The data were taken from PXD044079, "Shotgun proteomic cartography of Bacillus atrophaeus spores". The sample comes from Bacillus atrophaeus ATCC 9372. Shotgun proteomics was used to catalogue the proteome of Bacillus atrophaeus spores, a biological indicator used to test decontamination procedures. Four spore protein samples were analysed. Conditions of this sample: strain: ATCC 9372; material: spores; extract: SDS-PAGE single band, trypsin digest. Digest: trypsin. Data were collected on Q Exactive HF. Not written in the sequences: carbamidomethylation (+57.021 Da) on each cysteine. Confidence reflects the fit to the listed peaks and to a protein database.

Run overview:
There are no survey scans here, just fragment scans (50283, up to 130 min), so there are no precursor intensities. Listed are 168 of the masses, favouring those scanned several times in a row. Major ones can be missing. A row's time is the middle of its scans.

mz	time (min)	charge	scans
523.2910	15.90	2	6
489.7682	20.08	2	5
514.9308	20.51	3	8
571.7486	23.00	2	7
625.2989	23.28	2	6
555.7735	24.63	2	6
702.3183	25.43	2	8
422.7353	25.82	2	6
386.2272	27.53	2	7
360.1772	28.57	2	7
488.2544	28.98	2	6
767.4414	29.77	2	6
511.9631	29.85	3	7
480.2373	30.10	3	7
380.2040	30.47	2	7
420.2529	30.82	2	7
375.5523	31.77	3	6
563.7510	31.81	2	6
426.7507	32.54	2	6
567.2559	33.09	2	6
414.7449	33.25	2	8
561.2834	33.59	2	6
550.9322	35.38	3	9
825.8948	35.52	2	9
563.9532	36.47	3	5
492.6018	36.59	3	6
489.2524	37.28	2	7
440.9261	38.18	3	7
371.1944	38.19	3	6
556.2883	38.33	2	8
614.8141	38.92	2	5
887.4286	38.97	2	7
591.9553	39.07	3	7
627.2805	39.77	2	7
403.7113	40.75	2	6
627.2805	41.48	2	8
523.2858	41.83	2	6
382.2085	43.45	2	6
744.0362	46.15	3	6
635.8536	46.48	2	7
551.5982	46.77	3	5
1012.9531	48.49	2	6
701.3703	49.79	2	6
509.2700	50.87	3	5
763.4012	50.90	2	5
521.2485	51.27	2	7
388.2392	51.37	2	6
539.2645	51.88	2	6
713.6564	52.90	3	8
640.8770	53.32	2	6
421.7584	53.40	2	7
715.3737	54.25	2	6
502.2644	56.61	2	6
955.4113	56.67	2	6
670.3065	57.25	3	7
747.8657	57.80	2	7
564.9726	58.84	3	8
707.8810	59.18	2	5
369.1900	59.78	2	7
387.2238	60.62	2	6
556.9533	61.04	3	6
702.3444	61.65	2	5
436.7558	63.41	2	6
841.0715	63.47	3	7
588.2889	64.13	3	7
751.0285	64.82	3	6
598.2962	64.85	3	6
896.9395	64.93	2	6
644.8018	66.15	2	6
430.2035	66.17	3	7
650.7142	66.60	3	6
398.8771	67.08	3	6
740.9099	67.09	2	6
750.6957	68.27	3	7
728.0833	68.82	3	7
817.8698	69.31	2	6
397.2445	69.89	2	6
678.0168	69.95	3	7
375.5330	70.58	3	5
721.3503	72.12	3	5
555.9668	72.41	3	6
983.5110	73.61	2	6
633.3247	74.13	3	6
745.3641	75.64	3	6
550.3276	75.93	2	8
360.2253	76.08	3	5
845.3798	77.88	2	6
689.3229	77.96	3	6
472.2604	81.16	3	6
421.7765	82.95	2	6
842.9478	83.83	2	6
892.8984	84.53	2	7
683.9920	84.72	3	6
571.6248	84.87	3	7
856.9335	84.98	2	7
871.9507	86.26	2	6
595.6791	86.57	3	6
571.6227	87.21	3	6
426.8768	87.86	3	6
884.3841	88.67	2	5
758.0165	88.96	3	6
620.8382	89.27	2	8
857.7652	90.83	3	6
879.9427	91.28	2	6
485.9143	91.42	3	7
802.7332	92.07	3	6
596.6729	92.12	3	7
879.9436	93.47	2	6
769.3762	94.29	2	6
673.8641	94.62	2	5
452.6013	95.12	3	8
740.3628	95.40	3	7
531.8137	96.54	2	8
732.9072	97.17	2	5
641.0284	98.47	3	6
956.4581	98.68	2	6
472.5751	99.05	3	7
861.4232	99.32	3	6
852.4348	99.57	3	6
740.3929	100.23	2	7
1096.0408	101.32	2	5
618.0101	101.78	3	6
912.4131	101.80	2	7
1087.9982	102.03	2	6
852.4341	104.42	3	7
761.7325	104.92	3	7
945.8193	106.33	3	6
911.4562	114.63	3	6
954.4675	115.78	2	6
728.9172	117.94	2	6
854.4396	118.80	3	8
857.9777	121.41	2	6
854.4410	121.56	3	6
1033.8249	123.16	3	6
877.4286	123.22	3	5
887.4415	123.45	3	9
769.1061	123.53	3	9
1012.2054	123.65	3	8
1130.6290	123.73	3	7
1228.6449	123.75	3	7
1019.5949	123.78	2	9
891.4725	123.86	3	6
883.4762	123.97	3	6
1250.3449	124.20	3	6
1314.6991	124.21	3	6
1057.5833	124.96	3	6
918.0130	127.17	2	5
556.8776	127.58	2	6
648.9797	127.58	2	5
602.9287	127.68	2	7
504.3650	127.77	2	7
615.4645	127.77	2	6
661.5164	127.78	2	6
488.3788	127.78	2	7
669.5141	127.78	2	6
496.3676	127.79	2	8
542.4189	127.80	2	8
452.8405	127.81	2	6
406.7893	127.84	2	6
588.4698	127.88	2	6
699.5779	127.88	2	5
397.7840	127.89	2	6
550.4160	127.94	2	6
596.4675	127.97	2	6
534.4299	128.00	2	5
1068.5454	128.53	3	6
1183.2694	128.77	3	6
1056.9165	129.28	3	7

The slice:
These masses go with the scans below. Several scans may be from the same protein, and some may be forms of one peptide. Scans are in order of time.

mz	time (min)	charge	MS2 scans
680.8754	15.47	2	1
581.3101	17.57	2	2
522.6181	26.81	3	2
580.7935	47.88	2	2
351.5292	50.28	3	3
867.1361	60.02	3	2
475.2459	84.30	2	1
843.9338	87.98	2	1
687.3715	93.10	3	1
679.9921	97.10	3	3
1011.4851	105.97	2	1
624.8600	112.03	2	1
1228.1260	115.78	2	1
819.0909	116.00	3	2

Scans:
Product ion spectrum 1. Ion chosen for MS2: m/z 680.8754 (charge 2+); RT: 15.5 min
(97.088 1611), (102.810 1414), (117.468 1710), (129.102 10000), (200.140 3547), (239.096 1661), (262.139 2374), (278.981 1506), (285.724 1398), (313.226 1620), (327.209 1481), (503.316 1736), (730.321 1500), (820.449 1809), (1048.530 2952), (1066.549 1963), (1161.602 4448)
Possible identities:
#1 AKLNNSTELKDK (0.90)
Explained peaks:
| m/z | ion |
|---|---|
| 129.10 | y1-H2O |
| 200.14 | b2 |
| 262.14 | y2 |
| 313.23 | b3 |
| 503.32 | y4 |
| 820.45 | y7 |
| 1048.53 | y9 |
| 1161.60 | y10 |

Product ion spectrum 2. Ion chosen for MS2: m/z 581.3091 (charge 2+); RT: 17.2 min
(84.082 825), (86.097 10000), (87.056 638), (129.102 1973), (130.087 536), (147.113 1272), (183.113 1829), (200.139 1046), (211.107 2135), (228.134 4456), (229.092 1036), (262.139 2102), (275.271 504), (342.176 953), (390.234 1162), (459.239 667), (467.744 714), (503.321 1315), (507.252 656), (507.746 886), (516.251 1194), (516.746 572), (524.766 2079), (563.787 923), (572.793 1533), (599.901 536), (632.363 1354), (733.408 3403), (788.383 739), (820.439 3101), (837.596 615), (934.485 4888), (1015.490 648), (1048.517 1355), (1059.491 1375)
Against scan 1, the neutral mass is about 199.13 Da lighter. The peaks in common include that scan's y2, y4, y7 and y9.
Possible identities:
#1 LNNSTELKDK (0.99)
Explained peaks:
| m/z | ion |
|---|---|
| 84.08 | immonium K-NH3 |
| 86.10 | immonium L/I |
| 87.06 | immonium N |
| 129.10 | y1-H2O |
| 130.09 | y1-NH3 |
| 147.11 | y1 |
| 200.14 | a2 |
| 211.11 | b2-NH3 |
| 228.13 | b2 |
| 229.09 | int. NN |
| 262.14 | y2 |
| 342.18 | b3 |
| 390.23 | y3 |
| 467.74 | y8++ |
| 503.32 | y4 |
| 516.25 | y9-NH3++ |
| 524.77 | y9++ |
| 572.79 | parent-NH3++ |
| 632.36 | y5 |
| 733.41 | y6 |
| 820.44 | y7 |
| 934.49 | y8 |
| 1015.49 | b9 |
| 1048.52 | y9 |

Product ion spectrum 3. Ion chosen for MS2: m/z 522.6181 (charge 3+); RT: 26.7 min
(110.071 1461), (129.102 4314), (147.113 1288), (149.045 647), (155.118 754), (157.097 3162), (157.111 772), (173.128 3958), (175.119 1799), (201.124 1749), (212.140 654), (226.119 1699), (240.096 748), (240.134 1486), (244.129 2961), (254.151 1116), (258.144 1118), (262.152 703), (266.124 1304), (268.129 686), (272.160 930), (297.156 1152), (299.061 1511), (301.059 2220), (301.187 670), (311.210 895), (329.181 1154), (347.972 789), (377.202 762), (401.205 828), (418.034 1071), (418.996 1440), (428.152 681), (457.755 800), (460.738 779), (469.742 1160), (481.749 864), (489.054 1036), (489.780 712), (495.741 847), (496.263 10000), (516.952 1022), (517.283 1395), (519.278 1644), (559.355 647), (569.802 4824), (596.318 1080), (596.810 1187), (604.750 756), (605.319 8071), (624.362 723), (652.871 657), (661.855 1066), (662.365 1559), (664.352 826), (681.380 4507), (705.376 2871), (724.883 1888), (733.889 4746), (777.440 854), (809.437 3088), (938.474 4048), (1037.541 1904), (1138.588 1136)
Possible identities:
#1 VGSLATVEQGKPHSR (0.99)
Explained peaks:
| m/z | ion |
|---|---|
| 110.07 | immonium H |
| 129.10 | a2 |
| 157.10 | b2 |
| 173.13 | int. SL-CO |
| 175.12 | y1 |
| 201.12 | int. SL |
| 226.12 | b3-H2O |
| 240.13 | int. GSL-H2O |
| 244.13 | b3 |
| 254.15 | int. SLA-H2O |
| 258.14 | int. GSL |
| 262.15 | y2 |
| 272.16 | int. SLA |
| 329.18 | int. GSLA |
| 401.21 | int. ATVE |
| 460.74 | y8-H2O++ |
| 469.74 | y8++ |
| 496.26 | y4 |
| 519.28 | y9++ |
| 569.80 | y10++ |
| 596.32 | y11-H2O++ |
| 596.81 | y11-NH3++ |
| 605.32 | y11++ |
| 624.36 | y5 |
| 661.86 | y12++ |
| 664.35 | y6-NH3 |
| 681.38 | y6 |
| 705.38 | y13++ |
| 724.88 | y14-H2O++ |
| 733.89 | y14++ |
| 809.44 | y7 |
| 938.47 | y8 |
| 1037.54 | y9 |
| 1138.59 | y10 |

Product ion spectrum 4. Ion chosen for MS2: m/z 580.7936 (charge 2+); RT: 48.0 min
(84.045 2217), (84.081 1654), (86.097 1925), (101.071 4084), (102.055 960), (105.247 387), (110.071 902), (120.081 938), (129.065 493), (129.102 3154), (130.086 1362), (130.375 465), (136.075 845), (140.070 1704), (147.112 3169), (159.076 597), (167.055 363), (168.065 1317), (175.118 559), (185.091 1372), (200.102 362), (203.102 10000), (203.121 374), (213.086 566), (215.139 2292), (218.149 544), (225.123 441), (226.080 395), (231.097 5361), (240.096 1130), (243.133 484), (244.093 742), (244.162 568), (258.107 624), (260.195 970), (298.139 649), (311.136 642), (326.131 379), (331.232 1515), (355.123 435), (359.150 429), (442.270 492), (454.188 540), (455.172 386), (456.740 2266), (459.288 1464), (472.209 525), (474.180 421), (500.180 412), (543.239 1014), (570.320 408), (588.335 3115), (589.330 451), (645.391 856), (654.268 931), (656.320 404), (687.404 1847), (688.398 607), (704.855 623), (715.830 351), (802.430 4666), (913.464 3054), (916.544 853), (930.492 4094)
Possible identities:
#1 TEQDVEQALK (0.99)
Explained peaks:
| m/z | ion |
|---|---|
| 84.05 | immonium E-H2O |
| 84.08 | immonium K-NH3 |
| 86.10 | immonium L/I |
| 101.07 | immonium Q |
| 102.06 | immonium E |
| 129.10 | y1-H2O |
| 130.09 | y1-NH3 |
| 147.11 | y1 |
| 200.10 | int. QA |
| 203.10 | a2 |
| 213.09 | b2-H2O |
| 231.10 | b2 |
| 240.10 | int. EQ-H2O |
| 244.09 | int. QD |
| 258.11 | int. EQ |
| 260.20 | y2 |
| 331.23 | y3 |
| 359.15 | b3 |
| 442.27 | y4-NH3 |
| 456.74 | y8-H2O++ |
| 459.29 | y4 |
| 474.18 | b4 |
| 570.32 | y5-H2O |
| 588.34 | y5 |
| 687.40 | y6 |
| 802.43 | y7 |
| 913.46 | y8-NH3 |
| 930.49 | y8 |

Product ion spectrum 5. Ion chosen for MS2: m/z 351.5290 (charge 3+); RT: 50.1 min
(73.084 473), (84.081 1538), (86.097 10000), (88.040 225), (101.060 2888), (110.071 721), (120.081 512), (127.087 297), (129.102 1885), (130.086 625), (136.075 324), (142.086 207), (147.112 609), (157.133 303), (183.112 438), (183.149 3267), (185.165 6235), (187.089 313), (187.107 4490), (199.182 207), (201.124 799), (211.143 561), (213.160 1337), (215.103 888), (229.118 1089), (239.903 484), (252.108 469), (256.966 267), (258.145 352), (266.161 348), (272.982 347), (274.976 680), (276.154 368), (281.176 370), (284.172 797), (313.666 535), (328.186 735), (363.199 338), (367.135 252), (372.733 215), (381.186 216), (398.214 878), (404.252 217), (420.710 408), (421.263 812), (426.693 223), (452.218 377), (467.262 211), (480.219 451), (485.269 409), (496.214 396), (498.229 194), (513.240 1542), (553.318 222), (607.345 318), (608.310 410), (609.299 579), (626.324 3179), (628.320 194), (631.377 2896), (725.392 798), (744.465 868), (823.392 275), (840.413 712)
Possible identities:
#1 VLDVLDNHK (0.99)
Explained peaks:
| m/z | ion |
|---|---|
| 84.08 | immonium K-NH3 |
| 86.10 | immonium L/I |
| 88.04 | immonium D |
| 110.07 | immonium H |
| 129.10 | y1-H2O |
| 130.09 | y1-NH3 |
| 147.11 | y1 |
| 185.17 | a2 |
| 187.11 | int. DV-CO |
| 201.12 | int. LD-CO |
| 213.16 | b2 |
| 215.10 | int. DV |
| 229.12 | int. LD |
| 252.11 | int. NH |
| 266.16 | y2-H2O |
| 284.17 | y2 |
| 313.67 | y5++ |
| 328.19 | b3 |
| 363.20 | y6++ |
| 367.14 | int. DNH |
| 381.19 | y3-NH3 |
| 398.21 | y3 |
| 420.71 | y7++ |
| 480.22 | int. LDNH |
| 496.21 | y4-NH3 |
| 513.24 | y4 |
| 608.31 | y5-H2O |
| 609.30 | y5-NH3 |
| 626.32 | y5 |
| 725.39 | y6 |
| 823.39 | y7-NH3 |
| 840.41 | y7 |

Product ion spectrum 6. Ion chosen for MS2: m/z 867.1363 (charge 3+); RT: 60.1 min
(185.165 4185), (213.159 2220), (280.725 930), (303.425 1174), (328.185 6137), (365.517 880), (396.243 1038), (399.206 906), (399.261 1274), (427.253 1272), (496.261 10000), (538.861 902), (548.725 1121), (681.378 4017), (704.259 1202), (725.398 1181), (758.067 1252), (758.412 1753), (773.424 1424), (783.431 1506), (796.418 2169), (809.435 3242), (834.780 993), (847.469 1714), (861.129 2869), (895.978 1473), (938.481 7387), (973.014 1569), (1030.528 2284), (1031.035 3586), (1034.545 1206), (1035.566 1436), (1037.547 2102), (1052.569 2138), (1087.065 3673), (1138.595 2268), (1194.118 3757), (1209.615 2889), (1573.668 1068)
Relative to scan 3, this peptide measures about 1033.55 Da heavier. Shared peaks include scan 3's y4, y6, y7, y8, y9 and y10.
Possible identities:
#1 VLDVLDNHKVGSLATVEQGKPHSR (0.99)
Explained peaks:
| m/z | ion |
|---|---|
| 185.17 | a2 |
| 213.16 | b2 |
| 328.19 | b3 |
| 399.21 | y3 |
| 399.26 | a4 |
| 427.25 | b4 |
| 496.26 | y4 |
| 681.38 | y6 |
| 773.42 | b15-NH3++ |
| 783.43 | y15++ |
| 796.42 | y22+++ |
| 809.44 | y7 |
| 847.47 | y16++ |
| 861.13 | parent-H2O+++ |
| 895.98 | b17++ |
| 938.48 | y8 |
| 973.01 | y18++ |
| 1030.53 | y19++ |
| 1031.04 | y19++ 13C |
| 1034.55 | b9 |
| 1037.55 | y9 |
| 1052.57 | b20++ |
| 1087.07 | y20++ |
| 1138.60 | y10 |
| 1194.12 | y22++ |
| 1209.62 | y11 |

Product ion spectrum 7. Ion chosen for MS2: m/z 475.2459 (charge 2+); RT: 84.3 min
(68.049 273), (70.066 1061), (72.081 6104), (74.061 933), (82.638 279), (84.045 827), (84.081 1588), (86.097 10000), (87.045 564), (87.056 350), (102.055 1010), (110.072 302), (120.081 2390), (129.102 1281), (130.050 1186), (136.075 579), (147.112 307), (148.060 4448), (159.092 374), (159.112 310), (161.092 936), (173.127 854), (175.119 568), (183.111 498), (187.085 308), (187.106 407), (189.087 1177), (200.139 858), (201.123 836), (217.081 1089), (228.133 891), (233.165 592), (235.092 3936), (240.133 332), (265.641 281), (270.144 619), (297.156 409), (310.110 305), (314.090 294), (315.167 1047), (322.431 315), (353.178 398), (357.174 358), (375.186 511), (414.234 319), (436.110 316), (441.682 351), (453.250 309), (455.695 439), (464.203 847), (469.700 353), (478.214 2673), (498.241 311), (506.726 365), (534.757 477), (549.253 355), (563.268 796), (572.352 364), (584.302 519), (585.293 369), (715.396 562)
Possible identities:
#1 TSVSLNLSE (0.99)
Explained peaks:
| m/z | ion |
|---|---|
| 72.08 | immonium V |
| 74.06 | a1 |
| 84.05 | immonium E-H2O |
| 86.10 | immonium L/I |
| 87.06 | immonium N |
| 102.06 | immonium E |
| 130.05 | y1-H2O |
| 148.06 | y1 |
| 159.11 | int. SV-CO |
| 161.09 | a2 |
| 173.13 | int. SL-CO |
| 183.11 | int. SL-H2O |
| 187.11 | int. SV |
| 189.09 | b2 |
| 200.14 | int. LN-CO |
| 201.12 | int. SL |
| 217.08 | y2-H2O |
| 228.13 | int. LN |
| 235.09 | y2 |
| 270.14 | b3-H2O |
| 297.16 | int. SLN-H2O |
| 315.17 | int. SLN |
| 357.17 | b4-H2O |
| 375.19 | b4 |
| 414.23 | int. VSLN |
| 584.30 | b6-H2O |
| 715.40 | b7 |

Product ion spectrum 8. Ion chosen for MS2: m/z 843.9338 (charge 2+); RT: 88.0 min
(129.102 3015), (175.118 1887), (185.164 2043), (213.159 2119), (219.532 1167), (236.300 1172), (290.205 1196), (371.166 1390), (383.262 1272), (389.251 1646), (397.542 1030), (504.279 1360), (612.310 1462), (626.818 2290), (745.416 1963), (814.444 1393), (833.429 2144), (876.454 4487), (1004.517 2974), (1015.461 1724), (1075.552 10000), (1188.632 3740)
Possible identities:
#1 AAGGNQLAQMQLDTLR (0.99)
Explained peaks:
| m/z | ion |
|---|---|
| 175.12 | y1 |
| 371.17 | b5 |
| 389.25 | y3 |
| 504.28 | y4 |
| 612.31 | b7 |
| 745.42 | y6 |
| 876.45 | y7 |
| 1004.52 | y8 |
| 1075.55 | y9 |
| 1188.63 | y10 |

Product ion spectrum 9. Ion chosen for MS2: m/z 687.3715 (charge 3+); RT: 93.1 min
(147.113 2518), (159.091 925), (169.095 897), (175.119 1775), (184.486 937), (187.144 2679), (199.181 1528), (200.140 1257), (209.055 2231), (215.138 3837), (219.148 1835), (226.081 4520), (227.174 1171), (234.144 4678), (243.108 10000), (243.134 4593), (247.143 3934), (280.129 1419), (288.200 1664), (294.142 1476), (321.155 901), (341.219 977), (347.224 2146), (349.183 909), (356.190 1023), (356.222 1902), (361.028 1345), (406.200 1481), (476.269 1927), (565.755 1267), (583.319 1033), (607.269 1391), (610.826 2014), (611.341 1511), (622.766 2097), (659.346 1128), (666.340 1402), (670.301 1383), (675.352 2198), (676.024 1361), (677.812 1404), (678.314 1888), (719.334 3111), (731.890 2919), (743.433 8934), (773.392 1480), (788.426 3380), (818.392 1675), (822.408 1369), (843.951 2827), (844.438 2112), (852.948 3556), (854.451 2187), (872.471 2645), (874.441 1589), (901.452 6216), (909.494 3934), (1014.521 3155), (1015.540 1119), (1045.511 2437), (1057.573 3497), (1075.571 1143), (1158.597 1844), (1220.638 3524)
Possible identities:
#1 NQLELLEYGKEPAVEISK (0.99)
Explained peaks:
| m/z | ion |
|---|---|
| 147.11 | y1 |
| 169.10 | int. PA |
| 199.18 | int. LL-CO |
| 215.14 | int. LE-CO |
| 226.08 | b2-NH3 |
| 227.17 | int. LL |
| 234.14 | y2 |
| 243.11 | b2 |
| 243.13 | int. LE |
| 347.22 | y3 |
| 349.18 | int. YGK |
| 356.19 | b3 |
| 476.27 | y4 |
| 610.83 | y11++ |
| 659.35 | b11++ |
| 666.34 | y12-H2O++ |
| 675.35 | y12++ |
| 731.89 | y13++ |
| 743.43 | y7 |
| 788.43 | y14++ |
| 843.95 | y15-H2O++ |
| 844.44 | y15-NH3++ |
| 852.95 | y15++ |
| 854.45 | y8-H2O |
| 872.47 | y8 |
| 909.49 | y16++ |
| 1057.57 | y10 |
| 1220.64 | y11 |

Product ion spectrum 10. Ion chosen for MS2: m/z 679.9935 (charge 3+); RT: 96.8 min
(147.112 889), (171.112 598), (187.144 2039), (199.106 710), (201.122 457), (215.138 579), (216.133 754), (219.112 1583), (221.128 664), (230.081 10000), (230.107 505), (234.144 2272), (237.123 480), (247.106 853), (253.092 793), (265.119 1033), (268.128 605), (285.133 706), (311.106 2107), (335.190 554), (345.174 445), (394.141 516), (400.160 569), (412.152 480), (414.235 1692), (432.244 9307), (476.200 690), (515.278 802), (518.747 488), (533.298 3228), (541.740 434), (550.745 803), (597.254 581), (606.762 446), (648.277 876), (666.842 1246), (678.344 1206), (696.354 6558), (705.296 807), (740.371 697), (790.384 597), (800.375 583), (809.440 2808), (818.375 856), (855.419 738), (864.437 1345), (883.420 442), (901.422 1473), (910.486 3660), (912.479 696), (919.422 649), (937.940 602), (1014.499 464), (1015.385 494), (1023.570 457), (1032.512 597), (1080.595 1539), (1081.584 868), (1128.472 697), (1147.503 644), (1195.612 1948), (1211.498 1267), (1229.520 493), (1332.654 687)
Possible identities:
#1 YM[Oxidation]TFFHDGLTIYTPTSK (0.99)
Explained peaks:
| m/z | ion |
|---|---|
| 147.11 | y1 |
| 171.11 | int. GL |
| 187.14 | int. LT-CO |
| 199.11 | int. TP |
| 215.14 | int. LT |
| 216.13 | y2-H2O |
| 234.14 | y2 |
| 237.12 | int. YT-CO |
| 247.11 | b2-CH4SO |
| 253.09 | int. HD |
| 265.12 | int. YT |
| 285.13 | int. FH |
| 311.11 | b2 |
| 335.19 | y3 |
| 394.14 | b3-H2O |
| 400.16 | int. FHD |
| 412.15 | b3 |
| 414.24 | y4-H2O |
| 432.24 | y4 |
| 515.28 | y5-H2O |
| 533.30 | y5 |
| 666.84 | y12++ |
| 678.34 | y6-H2O |
| 696.35 | y6 |
| 740.37 | y13++ |
| 809.44 | y7 |
| 855.42 | y15-H2O++ |
| 864.44 | y15++ |
| 910.49 | y8 |
| 937.94 | y16++ |
| 1015.39 | b8 |
| 1023.57 | y9 |
| 1080.60 | y10 |
| 1128.47 | b9 |
| 1195.61 | y11 |
| 1211.50 | b10-H2O |
| 1229.52 | b10 |
| 1332.65 | y12 |

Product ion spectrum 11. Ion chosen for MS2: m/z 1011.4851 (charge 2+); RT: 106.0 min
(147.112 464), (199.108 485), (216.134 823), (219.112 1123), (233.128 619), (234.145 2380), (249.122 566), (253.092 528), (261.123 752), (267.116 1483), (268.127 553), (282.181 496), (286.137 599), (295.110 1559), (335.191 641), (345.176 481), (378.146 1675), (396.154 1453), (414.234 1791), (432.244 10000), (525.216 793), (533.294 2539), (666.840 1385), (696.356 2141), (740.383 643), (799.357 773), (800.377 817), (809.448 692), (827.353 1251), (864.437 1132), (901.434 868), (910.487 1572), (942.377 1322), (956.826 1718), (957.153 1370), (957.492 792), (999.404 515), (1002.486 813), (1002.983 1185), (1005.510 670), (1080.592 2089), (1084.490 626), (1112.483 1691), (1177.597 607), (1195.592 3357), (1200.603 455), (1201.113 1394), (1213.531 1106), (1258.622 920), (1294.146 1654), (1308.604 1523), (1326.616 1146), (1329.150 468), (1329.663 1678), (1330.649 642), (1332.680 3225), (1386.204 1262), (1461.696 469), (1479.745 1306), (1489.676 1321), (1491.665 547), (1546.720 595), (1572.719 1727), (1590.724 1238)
Compared with scan 10, the neutral mass is about 16.00 Da lighter. The peaks in common include scan 10's y6, y7, y8, y10, y12, y12++, y13++ and y15++. Moved by the same mass: scan 10's b2 to 295.11, b3 to 396.15, b8 to 999.40, b9 to 1112.48, b10 to 1213.53.
Possible identities:
#1 YMTFFHDGLTIYTPTSK (0.99)
Explained peaks:
| m/z | ion |
|---|---|
| 147.11 | y1 |
| 199.11 | int. TP |
| 216.13 | y2-H2O |
| 234.15 | y2 |
| 249.12 | int. TF |
| 253.09 | int. HD |
| 267.12 | a2 |
| 286.14 | int. DGL |
| 295.11 | b2 |
| 335.19 | y3 |
| 378.15 | b3-H2O |
| 396.15 | b3 |
| 414.23 | y4-H2O |
| 432.24 | y4 |
| 525.22 | b4-H2O |
| 533.29 | y5 |
| 666.84 | y12++ |
| 696.36 | y6 |
| 740.38 | y13++ |
| 799.36 | a6 |
| 809.45 | y7 |
| 827.35 | b6 |
| 864.44 | y15++ |
| 910.49 | y8 |
| 942.38 | b7 |
| 999.40 | b8 |
| 1002.49 | parent-H2O++ |
| 1002.98 | parent-NH3++ |
| 1080.59 | y10 |
| 1084.49 | a9 |
| 1112.48 | b9 |
| 1177.60 | y11-H2O |
| 1213.53 | b10 |
| 1308.60 | b11-H2O |
| 1326.62 | b11 |
| 1332.68 | y12 |
| 1479.75 | y13 |
| 1489.68 | b12 |
| 1572.72 | b13-H2O |
| 1590.72 | b13 |

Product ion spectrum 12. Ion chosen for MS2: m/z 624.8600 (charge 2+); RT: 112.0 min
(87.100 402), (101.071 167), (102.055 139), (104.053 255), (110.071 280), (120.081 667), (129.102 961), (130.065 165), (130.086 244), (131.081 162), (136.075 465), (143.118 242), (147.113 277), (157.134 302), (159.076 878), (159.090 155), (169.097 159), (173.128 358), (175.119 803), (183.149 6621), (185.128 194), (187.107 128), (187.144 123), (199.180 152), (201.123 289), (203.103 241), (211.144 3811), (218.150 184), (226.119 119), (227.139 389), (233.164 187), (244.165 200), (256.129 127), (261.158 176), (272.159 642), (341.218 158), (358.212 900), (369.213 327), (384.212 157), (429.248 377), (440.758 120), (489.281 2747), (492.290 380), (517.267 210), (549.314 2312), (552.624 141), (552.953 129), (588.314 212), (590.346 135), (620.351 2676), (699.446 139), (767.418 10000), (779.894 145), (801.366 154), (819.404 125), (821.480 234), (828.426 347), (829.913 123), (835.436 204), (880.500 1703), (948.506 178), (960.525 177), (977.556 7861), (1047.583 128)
Possible identities:
#1 TGIPIFAGGFIR (0.99)
Explained peaks:
| m/z | ion |
|---|---|
| 120.08 | immonium F |
| 131.08 | a2 |
| 159.08 | b2 |
| 175.12 | y1 |
| 183.15 | int. IP-CO |
| 211.14 | int. IP |
| 233.16 | int. IF-CO |
| 244.17 | a3 |
| 261.16 | int. IF |
| 272.16 | b3 |
| 341.22 | a4 |
| 358.21 | int. PIF |
| 369.21 | b4 |
| 384.21 | y7++ |
| 429.25 | int. PIFA |
| 440.76 | y8++ |
| 489.28 | y9++ |
| 492.29 | y4 |
| 549.31 | y5 |
| 620.35 | y6 |
| 767.42 | y7 |
| 880.50 | y8 |
| 960.53 | y9-NH3 |
| 977.56 | y9 |

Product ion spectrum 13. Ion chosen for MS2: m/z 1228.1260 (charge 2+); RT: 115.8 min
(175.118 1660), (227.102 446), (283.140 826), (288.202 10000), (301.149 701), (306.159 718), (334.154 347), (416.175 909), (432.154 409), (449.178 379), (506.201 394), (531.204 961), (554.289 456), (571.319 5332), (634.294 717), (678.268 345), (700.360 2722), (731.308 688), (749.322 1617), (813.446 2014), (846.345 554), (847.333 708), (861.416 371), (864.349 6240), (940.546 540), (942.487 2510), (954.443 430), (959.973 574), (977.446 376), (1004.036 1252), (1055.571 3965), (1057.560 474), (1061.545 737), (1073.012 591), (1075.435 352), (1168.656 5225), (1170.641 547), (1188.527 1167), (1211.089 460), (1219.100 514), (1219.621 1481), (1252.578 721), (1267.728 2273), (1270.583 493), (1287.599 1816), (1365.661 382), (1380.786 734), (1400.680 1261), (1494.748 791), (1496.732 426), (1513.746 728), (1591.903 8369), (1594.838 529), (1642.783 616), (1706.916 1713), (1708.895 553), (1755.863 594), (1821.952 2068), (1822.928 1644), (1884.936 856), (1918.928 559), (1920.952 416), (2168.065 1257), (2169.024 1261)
Possible identities:
#1 WFDGKDDPNLVILEIEPADIR (0.99)
Explained peaks:
| m/z | ion |
|---|---|
| 175.12 | y1 |
| 227.10 | int. EP |
| 288.20 | y2 |
| 301.15 | int. DGK |
| 306.16 | a2 |
| 334.15 | b2 |
| 416.18 | int. DGKD |
| 449.18 | b3 |
| 506.20 | b4 |
| 554.29 | y5-NH3 |
| 571.32 | y5 |
| 634.29 | b5 |
| 700.36 | y6 |
| 731.31 | b6-H2O |
| 749.32 | b6 |
| 813.45 | y7 |
| 846.35 | b7-H2O |
| 847.33 | b7-NH3 |
| 864.35 | b7 |
| 942.49 | y8 |
| 1004.04 | y18++ |
| 1055.57 | y9 |
| 1061.55 | y19++ |
| 1075.44 | b9 |
| 1168.66 | y10 |
| 1188.53 | b10 |
| 1219.62 | parent-NH3++ |
| 1267.73 | y11 |
| 1270.58 | b11-NH3 |
| 1287.60 | b11 |
| 1400.68 | b12 |
| 1496.73 | b13-NH3 |
| 1513.75 | b13 |
| 1591.90 | y14 |
| 1706.92 | y15 |
| 1821.95 | y16 |
| 1884.94 | b16 |
| 2168.07 | b19 |

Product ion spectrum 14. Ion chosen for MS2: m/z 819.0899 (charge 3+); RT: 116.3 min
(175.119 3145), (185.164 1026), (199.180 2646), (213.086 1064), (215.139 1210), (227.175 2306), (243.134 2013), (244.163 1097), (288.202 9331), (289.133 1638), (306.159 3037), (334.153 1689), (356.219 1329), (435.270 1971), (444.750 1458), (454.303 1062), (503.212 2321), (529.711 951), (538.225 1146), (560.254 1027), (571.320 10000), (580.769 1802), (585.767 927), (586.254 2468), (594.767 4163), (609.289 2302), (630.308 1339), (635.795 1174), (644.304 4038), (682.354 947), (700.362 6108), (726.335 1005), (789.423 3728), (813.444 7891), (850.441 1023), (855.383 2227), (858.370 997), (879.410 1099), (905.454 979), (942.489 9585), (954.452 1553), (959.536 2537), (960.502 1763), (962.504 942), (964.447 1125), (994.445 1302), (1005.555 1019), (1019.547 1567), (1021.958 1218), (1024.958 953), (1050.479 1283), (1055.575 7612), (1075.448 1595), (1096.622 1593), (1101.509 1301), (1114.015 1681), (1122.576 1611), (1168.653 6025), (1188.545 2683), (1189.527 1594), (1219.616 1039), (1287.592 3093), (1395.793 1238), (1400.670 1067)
The same neutral mass as scan 13, at another charge. The peaks in common include that scan's y1, y2, y5, y6, y7, y8, y9 and y10.
Possible identities:
#1 WFDGKDDPNLVILEIEPADIR (0.99)
Explained peaks:
| m/z | ion |
|---|---|
| 175.12 | y1 |
| 199.18 | int. IL-CO |
| 213.09 | int. DP |
| 215.14 | int. LE-CO |
| 227.18 | int. IL |
| 243.13 | int. LE |
| 288.20 | y2 |
| 306.16 | a2 |
| 334.15 | b2 |
| 356.22 | int. ILE |
| 529.71 | b9-NH3++ |
| 538.23 | b9++ |
| 571.32 | y5 |
| 585.77 | b10-H2O++ |
| 586.25 | b10-NH3++ |
| 594.77 | b10++ |
| 635.80 | b11-NH3++ |
| 644.30 | b11++ |
| 682.35 | y6-H2O |
| 700.36 | y6 |
| 813.44 | y7 |
| 942.49 | y8 |
| 1055.58 | y9 |
| 1075.45 | b9 |
| 1168.65 | y10 |
| 1188.55 | b10 |
| 1287.59 | b11 |
| 1400.67 | b12 |

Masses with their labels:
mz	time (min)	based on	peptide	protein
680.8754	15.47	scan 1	AKLNNSTELKDK	General stress protein (A0ABM5M4J8)
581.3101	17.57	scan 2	LNNSTELKDK	General stress protein (A0ABM5M4J8)
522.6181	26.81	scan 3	VGSLATVEQGKPHSR	General stress protein (A0ABM5M4J8)
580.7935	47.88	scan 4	TEQDVEQALK	Glycerol uptake operon antiterminator regulatory protein (A0ABM5LUI1)
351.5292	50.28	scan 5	VLDVLDNHK	General stress protein (A0ABM5M4J8)
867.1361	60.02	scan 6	VLDVLDNHKVGSLATVEQGKPHSR	General stress protein (A0ABM5M4J8)
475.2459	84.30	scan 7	TSVSLNLSE	General stress protein (A0ABM5M4J8)
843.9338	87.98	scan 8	AAGGNQLAQMQLDTLR	Toxic anion resistance protein (A0ABN3ZFU6)
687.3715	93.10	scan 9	NQLELLEYGKEPAVEISK	Toxic anion resistance protein (A0ABN3ZFU6)
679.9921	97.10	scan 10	YM[Oxidation]TFFHDGLTIYTPTSK	General stress protein (A0ABM5M4J8)
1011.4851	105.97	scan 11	YMTFFHDGLTIYTPTSK	General stress protein (A0ABM5M4J8)
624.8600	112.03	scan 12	TGIPIFAGGFIR	Glycerol uptake operon antiterminator regulatory protein (A0ABM5LUI1)
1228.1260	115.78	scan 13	WFDGKDDPNLVILEIEPADIR	General stress protein (A0ABM5M4J8)
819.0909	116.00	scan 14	WFDGKDDPNLVILEIEPADIR	General stress protein (A0ABM5M4J8)

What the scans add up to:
- Scans 1, 2, 3, 5, 6, 7, 10, 11, 13 and 14: 8 peptides of General stress protein (BATR1942_20825, A0ABM5M4J8). These scans cover residues 10-50, 86-97, 106-126 and 134-142 of its 142 residues.
- Scans 4 and 12: 2 peptides of Glycerol uptake operon antiterminator regulatory protein (BATR1942_02235, A0ABM5LUI1). These scans cover residues 145-166 of its 191 residues.
- Scans 8 and 9: 2 peptides of Toxic anion resistance protein (BATR1942_20120, A0ABN3ZFU6). These scans cover residues 46-63 and 191-206 of its 363 residues.